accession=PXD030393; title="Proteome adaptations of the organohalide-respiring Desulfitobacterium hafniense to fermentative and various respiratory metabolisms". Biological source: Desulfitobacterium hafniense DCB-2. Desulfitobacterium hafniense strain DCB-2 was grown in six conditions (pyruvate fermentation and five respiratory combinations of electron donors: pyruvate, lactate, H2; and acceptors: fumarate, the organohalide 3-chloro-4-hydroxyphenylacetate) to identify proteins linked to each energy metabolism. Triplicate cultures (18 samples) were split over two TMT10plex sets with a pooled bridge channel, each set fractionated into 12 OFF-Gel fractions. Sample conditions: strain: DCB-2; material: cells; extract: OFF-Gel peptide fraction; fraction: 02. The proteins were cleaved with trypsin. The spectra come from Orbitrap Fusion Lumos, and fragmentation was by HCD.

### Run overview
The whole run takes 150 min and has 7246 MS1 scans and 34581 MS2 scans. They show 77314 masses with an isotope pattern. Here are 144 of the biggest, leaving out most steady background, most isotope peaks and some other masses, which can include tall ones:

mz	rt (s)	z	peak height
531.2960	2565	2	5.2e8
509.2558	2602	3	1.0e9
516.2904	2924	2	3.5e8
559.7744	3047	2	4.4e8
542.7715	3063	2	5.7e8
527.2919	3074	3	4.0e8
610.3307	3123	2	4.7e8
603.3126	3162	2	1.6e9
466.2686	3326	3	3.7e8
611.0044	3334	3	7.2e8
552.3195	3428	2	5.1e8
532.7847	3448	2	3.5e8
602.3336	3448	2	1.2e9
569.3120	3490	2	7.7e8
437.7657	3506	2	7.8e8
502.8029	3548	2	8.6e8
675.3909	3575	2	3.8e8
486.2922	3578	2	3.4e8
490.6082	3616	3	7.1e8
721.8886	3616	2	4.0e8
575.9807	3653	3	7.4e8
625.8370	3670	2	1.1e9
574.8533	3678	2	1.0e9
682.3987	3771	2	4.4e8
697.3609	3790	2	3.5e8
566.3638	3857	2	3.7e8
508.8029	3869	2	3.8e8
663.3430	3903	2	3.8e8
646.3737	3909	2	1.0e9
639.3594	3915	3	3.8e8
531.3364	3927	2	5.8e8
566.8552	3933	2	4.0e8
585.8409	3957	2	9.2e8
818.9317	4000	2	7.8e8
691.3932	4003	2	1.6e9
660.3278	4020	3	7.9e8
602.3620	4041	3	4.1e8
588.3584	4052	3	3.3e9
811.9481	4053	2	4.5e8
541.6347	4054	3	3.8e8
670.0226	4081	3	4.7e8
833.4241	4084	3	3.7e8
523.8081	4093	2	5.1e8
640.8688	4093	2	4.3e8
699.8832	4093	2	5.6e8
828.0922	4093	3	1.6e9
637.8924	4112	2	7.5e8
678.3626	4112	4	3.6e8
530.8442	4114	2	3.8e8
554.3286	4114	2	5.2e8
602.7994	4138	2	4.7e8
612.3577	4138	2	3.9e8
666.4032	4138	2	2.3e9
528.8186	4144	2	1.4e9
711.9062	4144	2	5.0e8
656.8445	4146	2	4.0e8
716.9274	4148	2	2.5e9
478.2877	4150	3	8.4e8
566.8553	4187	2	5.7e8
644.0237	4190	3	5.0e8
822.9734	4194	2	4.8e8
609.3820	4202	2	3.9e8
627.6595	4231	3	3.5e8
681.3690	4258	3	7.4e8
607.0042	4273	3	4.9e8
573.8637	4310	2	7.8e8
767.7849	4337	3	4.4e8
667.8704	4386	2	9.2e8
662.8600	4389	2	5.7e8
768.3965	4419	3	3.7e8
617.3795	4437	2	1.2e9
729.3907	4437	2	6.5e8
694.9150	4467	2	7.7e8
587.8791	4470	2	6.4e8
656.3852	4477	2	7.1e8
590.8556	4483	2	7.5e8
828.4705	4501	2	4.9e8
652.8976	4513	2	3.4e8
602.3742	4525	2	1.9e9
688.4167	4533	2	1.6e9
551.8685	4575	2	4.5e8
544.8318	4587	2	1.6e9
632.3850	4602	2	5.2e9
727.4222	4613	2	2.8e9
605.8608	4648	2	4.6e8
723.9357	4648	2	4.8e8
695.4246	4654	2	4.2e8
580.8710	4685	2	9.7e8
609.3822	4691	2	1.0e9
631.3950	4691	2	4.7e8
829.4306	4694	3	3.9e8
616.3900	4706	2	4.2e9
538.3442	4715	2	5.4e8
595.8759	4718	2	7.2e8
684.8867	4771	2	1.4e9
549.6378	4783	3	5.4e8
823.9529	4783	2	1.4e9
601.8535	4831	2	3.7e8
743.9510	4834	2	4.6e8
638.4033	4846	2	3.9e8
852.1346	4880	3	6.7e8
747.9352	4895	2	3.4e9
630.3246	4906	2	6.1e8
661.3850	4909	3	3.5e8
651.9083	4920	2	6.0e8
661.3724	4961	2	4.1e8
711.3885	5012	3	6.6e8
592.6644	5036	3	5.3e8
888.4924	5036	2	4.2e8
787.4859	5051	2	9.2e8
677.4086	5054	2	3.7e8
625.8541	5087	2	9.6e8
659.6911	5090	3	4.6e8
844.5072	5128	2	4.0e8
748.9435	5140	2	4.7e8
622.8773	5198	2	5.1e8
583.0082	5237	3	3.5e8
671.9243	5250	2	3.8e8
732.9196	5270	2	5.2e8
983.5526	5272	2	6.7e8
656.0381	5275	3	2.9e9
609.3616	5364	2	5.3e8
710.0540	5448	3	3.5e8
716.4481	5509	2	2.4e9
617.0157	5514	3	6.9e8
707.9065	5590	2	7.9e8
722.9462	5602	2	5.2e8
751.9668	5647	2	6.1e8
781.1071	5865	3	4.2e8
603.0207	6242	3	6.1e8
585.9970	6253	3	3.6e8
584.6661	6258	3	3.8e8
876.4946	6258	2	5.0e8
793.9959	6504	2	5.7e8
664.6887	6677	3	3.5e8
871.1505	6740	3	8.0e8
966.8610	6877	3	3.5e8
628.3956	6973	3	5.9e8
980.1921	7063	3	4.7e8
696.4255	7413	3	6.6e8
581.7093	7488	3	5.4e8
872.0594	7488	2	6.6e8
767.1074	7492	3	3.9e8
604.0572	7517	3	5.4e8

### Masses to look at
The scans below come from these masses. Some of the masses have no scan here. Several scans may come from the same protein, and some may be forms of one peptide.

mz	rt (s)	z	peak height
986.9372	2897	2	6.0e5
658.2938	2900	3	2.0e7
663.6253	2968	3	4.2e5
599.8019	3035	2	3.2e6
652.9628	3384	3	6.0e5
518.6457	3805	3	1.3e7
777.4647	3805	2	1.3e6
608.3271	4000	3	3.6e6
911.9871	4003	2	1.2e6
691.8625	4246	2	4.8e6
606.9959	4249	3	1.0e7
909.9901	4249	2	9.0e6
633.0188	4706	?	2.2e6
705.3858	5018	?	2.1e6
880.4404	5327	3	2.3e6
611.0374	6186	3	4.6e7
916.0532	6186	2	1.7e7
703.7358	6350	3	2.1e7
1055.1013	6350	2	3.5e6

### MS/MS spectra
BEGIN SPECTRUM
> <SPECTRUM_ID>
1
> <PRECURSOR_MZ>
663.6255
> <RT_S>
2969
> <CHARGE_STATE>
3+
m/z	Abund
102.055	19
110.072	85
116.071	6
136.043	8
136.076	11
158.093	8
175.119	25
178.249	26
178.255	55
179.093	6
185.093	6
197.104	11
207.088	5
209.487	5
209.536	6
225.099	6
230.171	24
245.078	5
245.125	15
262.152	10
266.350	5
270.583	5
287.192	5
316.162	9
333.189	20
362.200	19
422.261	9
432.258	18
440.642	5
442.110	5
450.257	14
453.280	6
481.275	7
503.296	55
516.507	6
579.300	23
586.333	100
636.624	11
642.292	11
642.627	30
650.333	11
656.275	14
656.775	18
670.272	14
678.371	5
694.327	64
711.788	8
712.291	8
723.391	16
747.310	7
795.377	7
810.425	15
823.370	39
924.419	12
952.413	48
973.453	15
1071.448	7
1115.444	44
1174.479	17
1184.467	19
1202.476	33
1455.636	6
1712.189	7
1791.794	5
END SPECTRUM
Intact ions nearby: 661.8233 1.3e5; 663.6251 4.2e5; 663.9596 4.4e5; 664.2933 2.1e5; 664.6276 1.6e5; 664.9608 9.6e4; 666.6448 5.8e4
Peaks accounted for: y1 +R (175.119), y2 +S (262.152), y3 +A (333.189), y4 +V (432.258), y5 +A (503.296), y6 +M(+15.99) (650.333), b1 +(+229.16)-G (287.192), b2 +Y (450.257), b3 +E (579.300), b4 +D (694.327), b5 +E (823.370), b6 +E (952.413), b7 +M(+31.99) (1115.444), b8 +S (1202.476), b9++ +H (670.272), y1-NH3 (158.093), y2-NH3 (245.125), y3-NH3 (316.162), y6-CH4SO (586.333), y7-CH4SO (723.391), y8-CH4SO (810.425), y9-CH4SO (973.453), b8-H2O (1184.467), a2 (422.261), a5 (795.377), a6 (924.419), a8 (1174.479), prec-CH4SO+++ (642.292), int(SH-CO) (197.104), int(SH-H2O) (207.088), int(SH) (225.099), int(ED) (245.078), E immonium (102.055), H immonium (110.072), Y immonium (136.076), cleaved tag (230.171)
Peptide matches:
  (+229.16)-GYEDEEM(+31.99)SHM(+15.99)AVASR, probability 0.90

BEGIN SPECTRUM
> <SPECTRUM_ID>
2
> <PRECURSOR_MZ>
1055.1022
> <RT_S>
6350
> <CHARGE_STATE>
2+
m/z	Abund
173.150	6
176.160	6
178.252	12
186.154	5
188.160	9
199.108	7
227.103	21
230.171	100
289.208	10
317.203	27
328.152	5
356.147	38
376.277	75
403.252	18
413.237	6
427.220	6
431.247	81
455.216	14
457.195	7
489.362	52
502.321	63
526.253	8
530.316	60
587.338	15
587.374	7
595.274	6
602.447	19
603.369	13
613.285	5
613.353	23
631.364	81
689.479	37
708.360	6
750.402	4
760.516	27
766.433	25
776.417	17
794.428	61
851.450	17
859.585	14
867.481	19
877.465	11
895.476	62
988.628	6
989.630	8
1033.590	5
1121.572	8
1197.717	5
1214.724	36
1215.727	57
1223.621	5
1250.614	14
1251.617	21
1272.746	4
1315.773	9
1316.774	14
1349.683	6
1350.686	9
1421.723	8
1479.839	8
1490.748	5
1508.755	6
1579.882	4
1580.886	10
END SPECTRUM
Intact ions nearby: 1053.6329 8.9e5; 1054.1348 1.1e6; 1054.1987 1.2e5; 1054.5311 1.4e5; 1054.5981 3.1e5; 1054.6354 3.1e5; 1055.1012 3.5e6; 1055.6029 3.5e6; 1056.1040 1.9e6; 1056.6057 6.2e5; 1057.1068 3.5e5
Peaks accounted for: y1 +K(+229.16) (376.277), y2 +L (489.362), y3 +I (602.447), y4 +S (689.479), y5 +A (760.516), y6 +V (859.585), y7 +E (988.628), y9 +PE (1214.724), y10 +T (1315.773), y12 +TY (1579.882), b1 +(+229.16)-S (317.203), b2 +N (431.247), b3 +V (530.316), b4 +T (631.364), b5 +Y (794.428), b6 +T (895.476), b8 +PE (1121.572), b9 +E (1250.614), b10 +V (1349.683), b2-H2O (413.237), b4-H2O (613.353), b5-H2O (776.417), b6-H2O (877.465), a1 (289.208), a2 (403.252), a3 (502.321), a4 (603.369), a5 (766.433), a6 (867.481), int(TP) (199.108), int(PE) (227.103), int(TPE) (328.152), int(PEE) (356.147), int(PEEV) (455.216), int(TPEE) (457.195), int(PEEVA) (526.253), int(PEEVAS) (613.285), cleaved tag (230.171), b9 isotope (1251.617), y10 isotope (1316.774), b10 isotope (1350.686)
Peptide matches:
  (+229.16)-SNVTYTPEEVASILK(+229.16), probability 0.99

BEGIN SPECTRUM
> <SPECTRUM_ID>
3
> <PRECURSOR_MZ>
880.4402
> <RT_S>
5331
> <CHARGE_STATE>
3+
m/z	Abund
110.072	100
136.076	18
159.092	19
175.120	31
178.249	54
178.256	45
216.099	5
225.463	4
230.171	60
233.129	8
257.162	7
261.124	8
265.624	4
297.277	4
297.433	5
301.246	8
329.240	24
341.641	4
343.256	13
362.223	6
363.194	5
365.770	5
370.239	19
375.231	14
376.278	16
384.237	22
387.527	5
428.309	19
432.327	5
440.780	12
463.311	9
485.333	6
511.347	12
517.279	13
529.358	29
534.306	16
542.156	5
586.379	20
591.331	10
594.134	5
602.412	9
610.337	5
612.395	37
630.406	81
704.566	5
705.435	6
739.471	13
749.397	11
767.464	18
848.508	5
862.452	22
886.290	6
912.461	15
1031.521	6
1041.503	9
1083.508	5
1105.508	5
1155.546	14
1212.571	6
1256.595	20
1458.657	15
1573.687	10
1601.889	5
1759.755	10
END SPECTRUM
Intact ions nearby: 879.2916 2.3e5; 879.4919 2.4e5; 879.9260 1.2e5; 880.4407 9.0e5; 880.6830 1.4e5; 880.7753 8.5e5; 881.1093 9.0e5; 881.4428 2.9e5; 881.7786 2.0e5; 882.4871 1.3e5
Peaks accounted for: y1 +R (175.120), y4 +PYV (534.306), y6 +NT (749.397), y7 +Y (912.461), y8 +E (1041.503), y9 +N (1155.546), y10 +T (1256.595), y12 +SD (1458.657), y13 +D (1573.687), y14 +W (1759.755), b1 +(+229.16)-V (329.240), b2 +V (428.309), b3 +T (529.358), b4 +T (630.406), b5 +H (767.464), b5++ (384.237), b6++ +L (440.780), b8++ +WD (591.331), y2-NH3 (257.162), y4-NH3 (517.279), b3-H2O (511.347), b4-H2O (612.395), b5-H2O++ (375.231), a1 (301.246), a4 (602.412), a5 (739.471), int(TN) (216.099), int(PY-CO) (233.129), int(PY) (261.124), H immonium (110.072), Y immonium (136.076), W immonium (159.092), cleaved tag (230.171)
Peptide matches:
  (+229.16)-VVTTHLWDSDTNEYNTPYVR, probability 0.99

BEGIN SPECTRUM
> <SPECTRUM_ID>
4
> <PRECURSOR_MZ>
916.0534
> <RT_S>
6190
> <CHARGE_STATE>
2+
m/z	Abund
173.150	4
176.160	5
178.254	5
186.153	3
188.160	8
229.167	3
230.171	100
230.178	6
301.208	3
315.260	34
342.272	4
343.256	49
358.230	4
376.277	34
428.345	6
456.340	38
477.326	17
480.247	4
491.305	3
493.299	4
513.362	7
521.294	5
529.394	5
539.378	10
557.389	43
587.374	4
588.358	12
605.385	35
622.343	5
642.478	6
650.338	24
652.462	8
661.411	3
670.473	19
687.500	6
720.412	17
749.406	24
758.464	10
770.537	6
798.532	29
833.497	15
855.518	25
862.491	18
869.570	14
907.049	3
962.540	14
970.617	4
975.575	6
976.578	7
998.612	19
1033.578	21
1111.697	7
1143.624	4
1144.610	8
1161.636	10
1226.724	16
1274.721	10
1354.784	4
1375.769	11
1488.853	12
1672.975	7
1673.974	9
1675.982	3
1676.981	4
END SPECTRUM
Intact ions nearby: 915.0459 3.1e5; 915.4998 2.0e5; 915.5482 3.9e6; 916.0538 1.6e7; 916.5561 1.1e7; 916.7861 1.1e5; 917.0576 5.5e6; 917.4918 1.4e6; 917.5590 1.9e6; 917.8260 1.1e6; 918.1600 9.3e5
Peaks accounted for: y1 +K(+229.16) (376.277), y2 +T (477.326), y3 +Q (605.385), y4 +D (720.412), y5 +L (833.497), y6 +E (962.540), y7 +A (1033.578), y8 +Q (1161.636), y9 +L (1274.721), y10 +T (1375.769), y11 +L (1488.853), b1 +(+229.16)-I (343.256), b2 +L (456.340), b3 +T (557.389), b4 +L (670.473), b5 +Q (798.532), b6 +A (869.570), b7 +E (998.612), b8 +L (1111.697), b9 +D (1226.724), b10 +Q (1354.784), y3-H2O (587.374), y3-NH3 (588.358), y8-H2O (1143.624), y8-NH3 (1144.610), b3-H2O (539.378), b4-H2O (652.462), a1 (315.260), a2 (428.345), a3 (529.394), a4 (642.478), a5 (770.537), a7 (970.617), prec-H2O++ (907.049), cleaved tag (230.171)
Peptide matches:
  (+229.16)-ILTLQAELDQTK(+229.16), probability 0.99
Probably mixed in: (+229.16)-AGYEVIIPPGLDK(+229.16) (2+), giving b2 (358.230), y2 (491.305), b3 (521.294), b4 (650.338), y4 (661.411), b5 (749.406), y5 (758.464), y6 (855.518), b6 (862.491), b7 (975.575)

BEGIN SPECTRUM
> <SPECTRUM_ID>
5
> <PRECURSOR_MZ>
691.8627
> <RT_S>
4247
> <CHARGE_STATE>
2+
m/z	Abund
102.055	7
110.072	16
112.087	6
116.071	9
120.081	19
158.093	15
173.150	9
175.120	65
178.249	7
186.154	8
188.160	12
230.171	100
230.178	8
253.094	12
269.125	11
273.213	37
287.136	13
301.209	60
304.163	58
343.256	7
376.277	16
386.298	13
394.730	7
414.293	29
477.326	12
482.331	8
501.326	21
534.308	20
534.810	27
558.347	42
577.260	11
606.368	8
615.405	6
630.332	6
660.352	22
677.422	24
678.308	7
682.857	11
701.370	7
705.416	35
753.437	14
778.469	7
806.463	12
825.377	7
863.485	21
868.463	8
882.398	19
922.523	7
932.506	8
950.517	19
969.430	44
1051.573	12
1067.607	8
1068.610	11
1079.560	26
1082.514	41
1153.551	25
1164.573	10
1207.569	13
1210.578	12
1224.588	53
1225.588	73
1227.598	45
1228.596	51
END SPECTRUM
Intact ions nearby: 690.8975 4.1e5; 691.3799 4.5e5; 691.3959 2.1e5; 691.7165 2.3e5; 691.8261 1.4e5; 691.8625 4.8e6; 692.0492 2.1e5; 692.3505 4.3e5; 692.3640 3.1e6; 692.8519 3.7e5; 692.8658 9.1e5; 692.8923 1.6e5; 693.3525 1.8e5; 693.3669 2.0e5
Peaks accounted for: y1 +R (175.120), y2 +E (304.163), y5 +GSE (577.260), y6 +T (678.308), y7 +F (825.377), y8 +G (882.398), y9 +S (969.430), y10 +L (1082.514), b1 +(+229.16)-A (301.209), b2 +L (414.293), b3 +S (501.326), b4 +G (558.347), b5 +F (705.416), b6 +T (806.463), b7 +G (863.485), b8 +S (950.517), b9 +E (1079.560), y1-NH3 (158.093), y2-NH3 (287.136), b8-H2O (932.506), a1 (273.213), a2 (386.298), a5 (677.422), a6 (778.469), a8 (922.523), a9 (1051.573), prec-H2O++ (682.857), E immonium (102.055), R-NH3 immonium (112.087), F immonium (120.081), cleaved tag (230.171)
Peptide matches:
  (+229.16)-ALSGFTGSEER, probability 0.99

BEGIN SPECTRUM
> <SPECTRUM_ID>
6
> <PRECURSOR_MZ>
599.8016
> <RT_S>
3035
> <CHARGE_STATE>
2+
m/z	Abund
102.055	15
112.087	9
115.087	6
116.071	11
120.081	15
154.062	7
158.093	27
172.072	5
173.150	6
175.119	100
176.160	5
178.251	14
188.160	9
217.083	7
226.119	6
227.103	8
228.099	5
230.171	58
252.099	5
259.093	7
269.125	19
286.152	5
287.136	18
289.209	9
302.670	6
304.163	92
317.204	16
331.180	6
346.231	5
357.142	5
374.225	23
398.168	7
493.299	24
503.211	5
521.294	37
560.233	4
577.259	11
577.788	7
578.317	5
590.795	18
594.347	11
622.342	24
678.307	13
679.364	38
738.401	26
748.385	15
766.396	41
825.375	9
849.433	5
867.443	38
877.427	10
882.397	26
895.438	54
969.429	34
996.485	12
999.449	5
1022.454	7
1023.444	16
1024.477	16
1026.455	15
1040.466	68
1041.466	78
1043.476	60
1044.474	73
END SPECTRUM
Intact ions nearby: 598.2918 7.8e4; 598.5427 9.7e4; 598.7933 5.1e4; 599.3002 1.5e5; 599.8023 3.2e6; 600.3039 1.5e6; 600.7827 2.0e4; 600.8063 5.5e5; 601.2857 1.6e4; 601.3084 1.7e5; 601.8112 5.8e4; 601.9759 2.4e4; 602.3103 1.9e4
Against scan 5, the neutral mass is about 184.12 Da lighter. Recurring here: that scan's y1, y2, y5, y6, y7 and y8. Moved by the same mass: scan 5's b3 to 317.204 (b1 here), b4 to 374.225 (b2 here), b5 to 521.294 (b3 here), b6 to 622.342 (b4 here), b7 to 679.364 (b5 here).
Peaks accounted for: y1 +R (175.119), y2 +E (304.163), y5 +GSE (577.259), y6 +T (678.307), y7 +F (825.375), y8 +G (882.397), b1 +(+229.16)-S (317.204), b2 +G (374.225), b3 +F (521.294), b4 +T (622.342), b5 +G (679.364), b6 +S (766.396), b7 +E (895.438), b8 +E (1024.477), y1-NH3 (158.093), y2-H2O (286.152), y2-NH3 (287.136), y4-NH3 (503.211), y5-NH3 (560.233), b6-H2O (748.385), b7-H2O (877.427), a1 (289.209), a2 (346.231), a3 (493.299), a4 (594.347), a6 (738.401), a7 (867.443), a8 (996.485), prec-H2O++ (590.795), int(SE) (217.083), int(EE) (259.093), E immonium (102.055), R-NH3 immonium (112.087), F immonium (120.081), cleaved tag (230.171)
Peptide matches:
  (+229.16)-SGFTGSEER, probability 0.99

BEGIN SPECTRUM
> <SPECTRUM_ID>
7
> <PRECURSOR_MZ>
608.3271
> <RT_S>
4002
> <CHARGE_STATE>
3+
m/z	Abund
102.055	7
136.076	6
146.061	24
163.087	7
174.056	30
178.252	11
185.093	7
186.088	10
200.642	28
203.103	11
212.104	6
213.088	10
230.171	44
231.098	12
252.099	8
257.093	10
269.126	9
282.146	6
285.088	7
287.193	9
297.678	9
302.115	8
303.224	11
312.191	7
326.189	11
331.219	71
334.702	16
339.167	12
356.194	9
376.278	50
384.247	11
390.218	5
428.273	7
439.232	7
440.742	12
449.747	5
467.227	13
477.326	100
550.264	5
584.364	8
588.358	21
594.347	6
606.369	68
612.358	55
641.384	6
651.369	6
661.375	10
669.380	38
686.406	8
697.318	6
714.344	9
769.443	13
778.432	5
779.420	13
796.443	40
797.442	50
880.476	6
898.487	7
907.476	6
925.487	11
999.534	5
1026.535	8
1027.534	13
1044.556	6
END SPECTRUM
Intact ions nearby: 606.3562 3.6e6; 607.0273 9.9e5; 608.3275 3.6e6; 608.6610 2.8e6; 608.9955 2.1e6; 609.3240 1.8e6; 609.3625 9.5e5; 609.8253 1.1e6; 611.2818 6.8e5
Peaks accounted for: y1 +K(+229.16) (376.278), y2 +T (477.326), y3 +E (606.369), y4 +W(+3.99) (796.443), y5 +E (925.487), y6 +T (1026.535), b1 +(+229.16)-T (331.219), b2 +P (428.273), b4 +PS (612.358), b5 +G (669.380), b6 +Q (797.442), b7 +T (898.487), b8 +E (1027.534), y3-H2O (588.358), y4-H2O (778.432), y5-H2O (907.476), b4-H2O (594.347), b5-H2O (651.369), b7-H2O (880.476), a1 (303.224), a4 (584.364), a5 (641.384), a6 (769.443), a8 (999.534), int(PS) (185.093), int(GQ) (186.088), int(TE-CO) (203.103), int(TE-H2O) (213.088), int(TE) (231.098), int(PPS) (282.146), int(PPSG) (339.167), int(PPSGQ) (467.227), E immonium (102.055), cleaved tag (230.171)
Peptide matches:
  (+229.16)-TPPSGQTEW(+3.99)ETK(+229.16), probability 0.90

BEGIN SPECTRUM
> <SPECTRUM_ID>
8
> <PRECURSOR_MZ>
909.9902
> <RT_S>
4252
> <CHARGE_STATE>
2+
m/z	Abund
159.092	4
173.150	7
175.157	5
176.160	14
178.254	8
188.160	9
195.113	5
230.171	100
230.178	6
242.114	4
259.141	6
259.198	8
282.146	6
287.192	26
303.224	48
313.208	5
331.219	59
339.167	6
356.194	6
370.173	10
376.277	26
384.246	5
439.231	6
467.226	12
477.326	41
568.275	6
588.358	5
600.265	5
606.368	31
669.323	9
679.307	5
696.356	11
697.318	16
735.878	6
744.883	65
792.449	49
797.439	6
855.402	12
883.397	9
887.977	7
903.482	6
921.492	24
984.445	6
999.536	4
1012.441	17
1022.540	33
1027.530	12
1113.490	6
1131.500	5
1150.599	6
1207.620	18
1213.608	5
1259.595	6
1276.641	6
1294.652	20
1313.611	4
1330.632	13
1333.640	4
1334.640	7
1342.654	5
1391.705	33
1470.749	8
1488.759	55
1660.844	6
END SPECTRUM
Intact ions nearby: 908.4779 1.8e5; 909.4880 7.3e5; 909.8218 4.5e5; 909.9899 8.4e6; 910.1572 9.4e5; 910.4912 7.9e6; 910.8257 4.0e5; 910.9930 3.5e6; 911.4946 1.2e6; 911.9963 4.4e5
Compared with scan 7, the neutral mass is about 3.99 Da lighter. Recurring here: that scan's b1, b6, b8, y1, y2 and y3. Shifted by that mass: that scan's y4 to 792.449, y5 to 921.492, y6 to 1022.540.
Peaks accounted for: y1 +K(+229.16) (376.277), y2 +T (477.326), y3 +E (606.368), y4 +W (792.449), y5 +E (921.492), y6 +T (1022.540), y7 +Q (1150.599), y8 +G (1207.620), y9 +S (1294.652), y10 +P (1391.705), y10++ (696.356), y11 +P (1488.759), y11++ (744.883), b1 +(+229.16)-T (331.219), b6 (797.439), b8 +TE (1027.530), b9 +W (1213.608), b10 +E (1342.654), y3-H2O (588.358), y5-H2O (903.482), y9-H2O (1276.641), y11-H2O (1470.749), y11-H2O++ (735.878), a1 (303.224), a8 (999.536), int(PP) (195.113), int(PSG) (242.114), int(PPS) (282.146), int(PPSG) (339.167), int(PSGQ) (370.173), int(PPSGQ) (467.226), int(PPSGQT) (568.275), int(PSGQTE) (600.265), W immonium (159.092), cleaved tag (230.171)
Peptide matches:
  (+229.16)-TPPSGQTEWETK(+229.16), probability 0.99

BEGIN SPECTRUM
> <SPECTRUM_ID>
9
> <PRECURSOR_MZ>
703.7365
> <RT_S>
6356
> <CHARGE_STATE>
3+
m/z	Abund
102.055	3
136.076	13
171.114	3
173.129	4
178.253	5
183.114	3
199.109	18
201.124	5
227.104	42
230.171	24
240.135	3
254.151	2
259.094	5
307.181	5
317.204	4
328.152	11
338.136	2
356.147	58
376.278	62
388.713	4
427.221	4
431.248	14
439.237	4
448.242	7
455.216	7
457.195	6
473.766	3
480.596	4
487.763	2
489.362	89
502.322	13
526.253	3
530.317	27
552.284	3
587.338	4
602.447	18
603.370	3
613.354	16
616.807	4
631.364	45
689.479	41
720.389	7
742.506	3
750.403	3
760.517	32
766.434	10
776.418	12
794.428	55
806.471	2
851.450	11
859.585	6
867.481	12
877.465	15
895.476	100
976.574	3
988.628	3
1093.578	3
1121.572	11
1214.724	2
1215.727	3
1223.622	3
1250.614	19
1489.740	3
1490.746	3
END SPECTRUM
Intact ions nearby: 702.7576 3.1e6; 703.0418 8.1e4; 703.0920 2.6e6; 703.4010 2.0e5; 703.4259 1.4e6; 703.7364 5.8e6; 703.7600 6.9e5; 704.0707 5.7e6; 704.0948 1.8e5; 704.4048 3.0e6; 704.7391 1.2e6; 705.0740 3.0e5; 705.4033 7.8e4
The same neutral mass as scan 2, at another charge and at about the same time. Shared peaks include scan 2's y1, y2, y3, y4, y5, y6, y7 and y9.
Peaks accounted for: y1 +K(+229.16) (376.278), y2 +L (489.362), y3 +I (602.447), y4 +S (689.479), y5 +A (760.517), y6 +V (859.585), y7 +E (988.628), y9 +PE (1214.724), b1 +(+229.16)-S (317.204), b2 +N (431.248), b3 +V (530.317), b4 +T (631.364), b5 +Y (794.428), b6 +T (895.476), b8 +PE (1121.572), b9 +E (1250.614), y5-H2O (742.506), b4-H2O (613.354), b5-H2O (776.418), b6-H2O (877.465), b12-H2O (1489.740), a3 (502.322), a4 (603.370), a5 (766.434), a6 (867.481), a8 (1093.578), int(VA) (171.114), int(VT-CO) (173.129), int(VT-H2O) (183.114), int(TP) (199.109), int(VT) (201.124), int(PE) (227.104), int(EE) (259.094), int(TPE) (328.152), int(PEE-H2O) (338.136), int(PEE) (356.147), int(PEEV) (455.216), int(TPEE) (457.195), int(PEEVA) (526.253), E immonium (102.055), Y immonium (136.076), cleaved tag (230.171), y9 isotope (1215.727), b12-H2O isotope (1490.746)
Peptide matches:
  (+229.16)-SNVTYTPEEVASILK(+229.16), probability 0.99

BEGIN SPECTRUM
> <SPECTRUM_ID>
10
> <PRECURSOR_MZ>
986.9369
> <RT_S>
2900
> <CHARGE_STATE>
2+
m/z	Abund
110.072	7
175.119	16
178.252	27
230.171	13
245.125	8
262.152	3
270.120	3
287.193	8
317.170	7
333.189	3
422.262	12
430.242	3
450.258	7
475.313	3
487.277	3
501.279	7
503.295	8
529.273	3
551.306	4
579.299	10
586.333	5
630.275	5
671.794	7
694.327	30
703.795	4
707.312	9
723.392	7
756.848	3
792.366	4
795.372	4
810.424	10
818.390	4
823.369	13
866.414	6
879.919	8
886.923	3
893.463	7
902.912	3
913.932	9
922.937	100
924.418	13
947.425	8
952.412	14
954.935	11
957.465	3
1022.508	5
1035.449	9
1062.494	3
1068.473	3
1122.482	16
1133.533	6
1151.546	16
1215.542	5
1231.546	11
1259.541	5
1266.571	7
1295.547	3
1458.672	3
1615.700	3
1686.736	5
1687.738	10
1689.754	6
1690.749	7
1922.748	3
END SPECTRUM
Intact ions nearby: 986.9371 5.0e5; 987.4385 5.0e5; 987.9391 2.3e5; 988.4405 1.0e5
Against scan 1, the neutral mass is about 16.00 Da lighter. Shared peaks include that scan's b3, b4, b5, b6, y1, y2, y3 and y5.
Peaks accounted for: y1 +R (175.119), y2 +S (262.152), y3 +A (333.189), y5 +AV (503.295), b1 +(+229.16)-G (287.193), b2 +Y (450.258), b3 +E (579.299), b4 +D (694.327), b5 +E (823.369), b6 +E (952.412), y2-NH3 (245.125), y6-CH4SO (586.333), y7-CH4SO (723.392), y8-CH4SO (810.424), y9-CH4SO (957.465), y11-CH4SO (1215.542), b7-CH4SO (1035.449), b8-CH4SO (1122.482), b9-CH4SO (1259.541), a2 (422.262), a3 (551.306), a5 (795.372), a6 (924.418), prec-CH4SO++ (954.935), H immonium (110.072), cleaved tag (230.171)
Peptide matches:
  (+229.16)-GYEDEEM(+15.99)SHM(+15.99)AVASR, probability 0.99

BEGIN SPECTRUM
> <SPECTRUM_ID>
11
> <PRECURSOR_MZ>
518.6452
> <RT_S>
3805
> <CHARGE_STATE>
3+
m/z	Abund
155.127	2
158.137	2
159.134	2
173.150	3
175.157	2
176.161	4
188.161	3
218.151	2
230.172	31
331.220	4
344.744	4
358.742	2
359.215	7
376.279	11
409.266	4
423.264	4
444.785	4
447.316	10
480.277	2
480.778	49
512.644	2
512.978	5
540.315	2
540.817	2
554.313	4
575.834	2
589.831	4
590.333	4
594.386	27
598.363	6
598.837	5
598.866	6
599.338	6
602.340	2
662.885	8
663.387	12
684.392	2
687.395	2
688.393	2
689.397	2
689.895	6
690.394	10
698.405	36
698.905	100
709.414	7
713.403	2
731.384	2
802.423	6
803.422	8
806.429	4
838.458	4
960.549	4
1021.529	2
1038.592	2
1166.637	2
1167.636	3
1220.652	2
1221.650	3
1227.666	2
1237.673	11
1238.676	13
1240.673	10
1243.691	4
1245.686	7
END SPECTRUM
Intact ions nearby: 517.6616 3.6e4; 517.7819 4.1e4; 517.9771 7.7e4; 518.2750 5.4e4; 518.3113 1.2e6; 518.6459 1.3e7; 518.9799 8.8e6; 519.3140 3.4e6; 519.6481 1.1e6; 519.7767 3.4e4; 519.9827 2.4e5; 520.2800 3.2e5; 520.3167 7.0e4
Peaks accounted for: y1 +K(+229.16) (376.279), y2 +A (447.316), y3 +F (594.386), y4 +D (709.414), y5 +E (838.458), y6++ +K(+229.16) (598.363), b1 +(+229.16)-E (359.215), b2++ +K(+229.16) (358.742), b3++ +E (423.264), b4 +D (960.549), b4++ (480.778), b5++ +F (554.313), b6++ +A (589.831), a1 (331.220), prec-H2O+++ (512.644), int(K(+229.16)ED) (602.340), cleaved tag (230.172), b6++ isotope (590.333), y6++ isotope (598.866)
Peptide matches:
  (+229.16)-EK(+229.16)EDFAK(+229.16), probability 0.99

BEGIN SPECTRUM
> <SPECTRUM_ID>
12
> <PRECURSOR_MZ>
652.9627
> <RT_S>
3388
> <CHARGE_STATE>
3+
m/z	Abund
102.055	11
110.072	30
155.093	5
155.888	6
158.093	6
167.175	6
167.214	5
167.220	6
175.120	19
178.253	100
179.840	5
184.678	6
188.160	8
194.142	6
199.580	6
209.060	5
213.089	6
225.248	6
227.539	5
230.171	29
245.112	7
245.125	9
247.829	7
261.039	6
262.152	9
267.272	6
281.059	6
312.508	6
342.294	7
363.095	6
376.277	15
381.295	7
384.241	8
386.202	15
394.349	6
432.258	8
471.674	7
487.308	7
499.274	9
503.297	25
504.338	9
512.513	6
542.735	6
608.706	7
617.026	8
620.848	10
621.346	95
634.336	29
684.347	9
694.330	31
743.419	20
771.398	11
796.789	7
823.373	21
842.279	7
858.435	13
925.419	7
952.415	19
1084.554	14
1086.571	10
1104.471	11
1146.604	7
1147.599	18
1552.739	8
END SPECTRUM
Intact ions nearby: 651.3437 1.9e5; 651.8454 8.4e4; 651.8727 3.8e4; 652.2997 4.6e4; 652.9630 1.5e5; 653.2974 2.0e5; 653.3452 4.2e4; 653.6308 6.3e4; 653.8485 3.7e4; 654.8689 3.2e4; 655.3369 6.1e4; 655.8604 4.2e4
Compared with scan 10, this peptide measures about 15.99 Da lighter. Shared peaks include scan 10's b4, b5, b6, y1, y2 and y5.
Peaks accounted for: y1 +R (175.120), y2 +S (262.152), y4 +VA (432.258), y5 +A (503.297), y6 +M (634.336), y7 +H (771.398), y7++ (386.202), y8 +S (858.435), b4 (694.330), b5 +E (823.373), b6 +E (952.415), y1-NH3 (158.093), y2-NH3 (245.125), E immonium (102.055), H immonium (110.072), cleaved tag (230.171)
Peptide matches:
  (+229.16)-GYEDEEM(+15.99)SHMAVASR, probability 0.99

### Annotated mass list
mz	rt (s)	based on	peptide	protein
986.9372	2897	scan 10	(+229.16)-GYEDEEM(+15.99)SHM(+15.99)AVASR	DNA binding domain protein, excisionase family (B8FWR4)
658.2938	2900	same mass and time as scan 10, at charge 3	(+229.16)-GYEDEEM(+15.99)SHM(+15.99)AVASR	DNA binding domain protein, excisionase family (B8FWR4)
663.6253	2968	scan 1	(+229.16)-GYEDEEM(+31.99)SHM(+15.99)AVASR	DNA binding domain protein, excisionase family (B8FWR4)
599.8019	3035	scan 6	(+229.16)-SGFTGSEER	DNA binding domain protein, excisionase family (B8FWR4)
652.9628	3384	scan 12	(+229.16)-GYEDEEM(+15.99)SHMAVASR	DNA binding domain protein, excisionase family (B8FWR4)
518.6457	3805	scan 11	(+229.16)-EK(+229.16)EDFAK(+229.16)	grpE
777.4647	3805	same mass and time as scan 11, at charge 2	(+229.16)-EK(+229.16)EDFAK(+229.16)	grpE
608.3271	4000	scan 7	(+229.16)-TPPSGQTEW(+3.99)ETK(+229.16)	grpE
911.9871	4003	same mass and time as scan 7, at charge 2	(+229.16)-TPPSGQTEW(+3.99)ETK(+229.16)	grpE
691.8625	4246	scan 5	(+229.16)-ALSGFTGSEER	DNA binding domain protein, excisionase family (B8FWR4)
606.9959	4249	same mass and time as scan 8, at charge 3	(+229.16)-TPPSGQTEWETK(+229.16)	grpE
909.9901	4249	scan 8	(+229.16)-TPPSGQTEWETK(+229.16)	grpE
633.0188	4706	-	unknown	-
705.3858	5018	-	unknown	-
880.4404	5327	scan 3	(+229.16)-VVTTHLWDSDTNEYNTPYVR	DNA binding domain protein, excisionase family (B8FWR4)
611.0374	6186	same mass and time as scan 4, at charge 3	(+229.16)-ILTLQAELDQTK(+229.16)	grpE
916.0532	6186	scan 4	(+229.16)-ILTLQAELDQTK(+229.16)	grpE
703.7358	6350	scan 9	(+229.16)-SNVTYTPEEVASILK(+229.16)	DNA binding domain protein, excisionase family (B8FWR4)
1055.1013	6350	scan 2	(+229.16)-SNVTYTPEEVASILK(+229.16)	DNA binding domain protein, excisionase family (B8FWR4)

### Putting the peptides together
- Scans 1, 2, 3, 5, 6, 9, 10 and 12: 5 peptides of DNA binding domain protein, excisionase family (Dhaf_4561, B8FWR4). These scans cover residues 2-16, 75-85, 150-169 and 241-255 of its 335 residues.
- Scans 4, 7, 8 and 11: 3 peptides of Protein GrpE (grpE, B8FUN5). These scans cover residues 8-19, 61-72 and 99-105 of its 213 residues.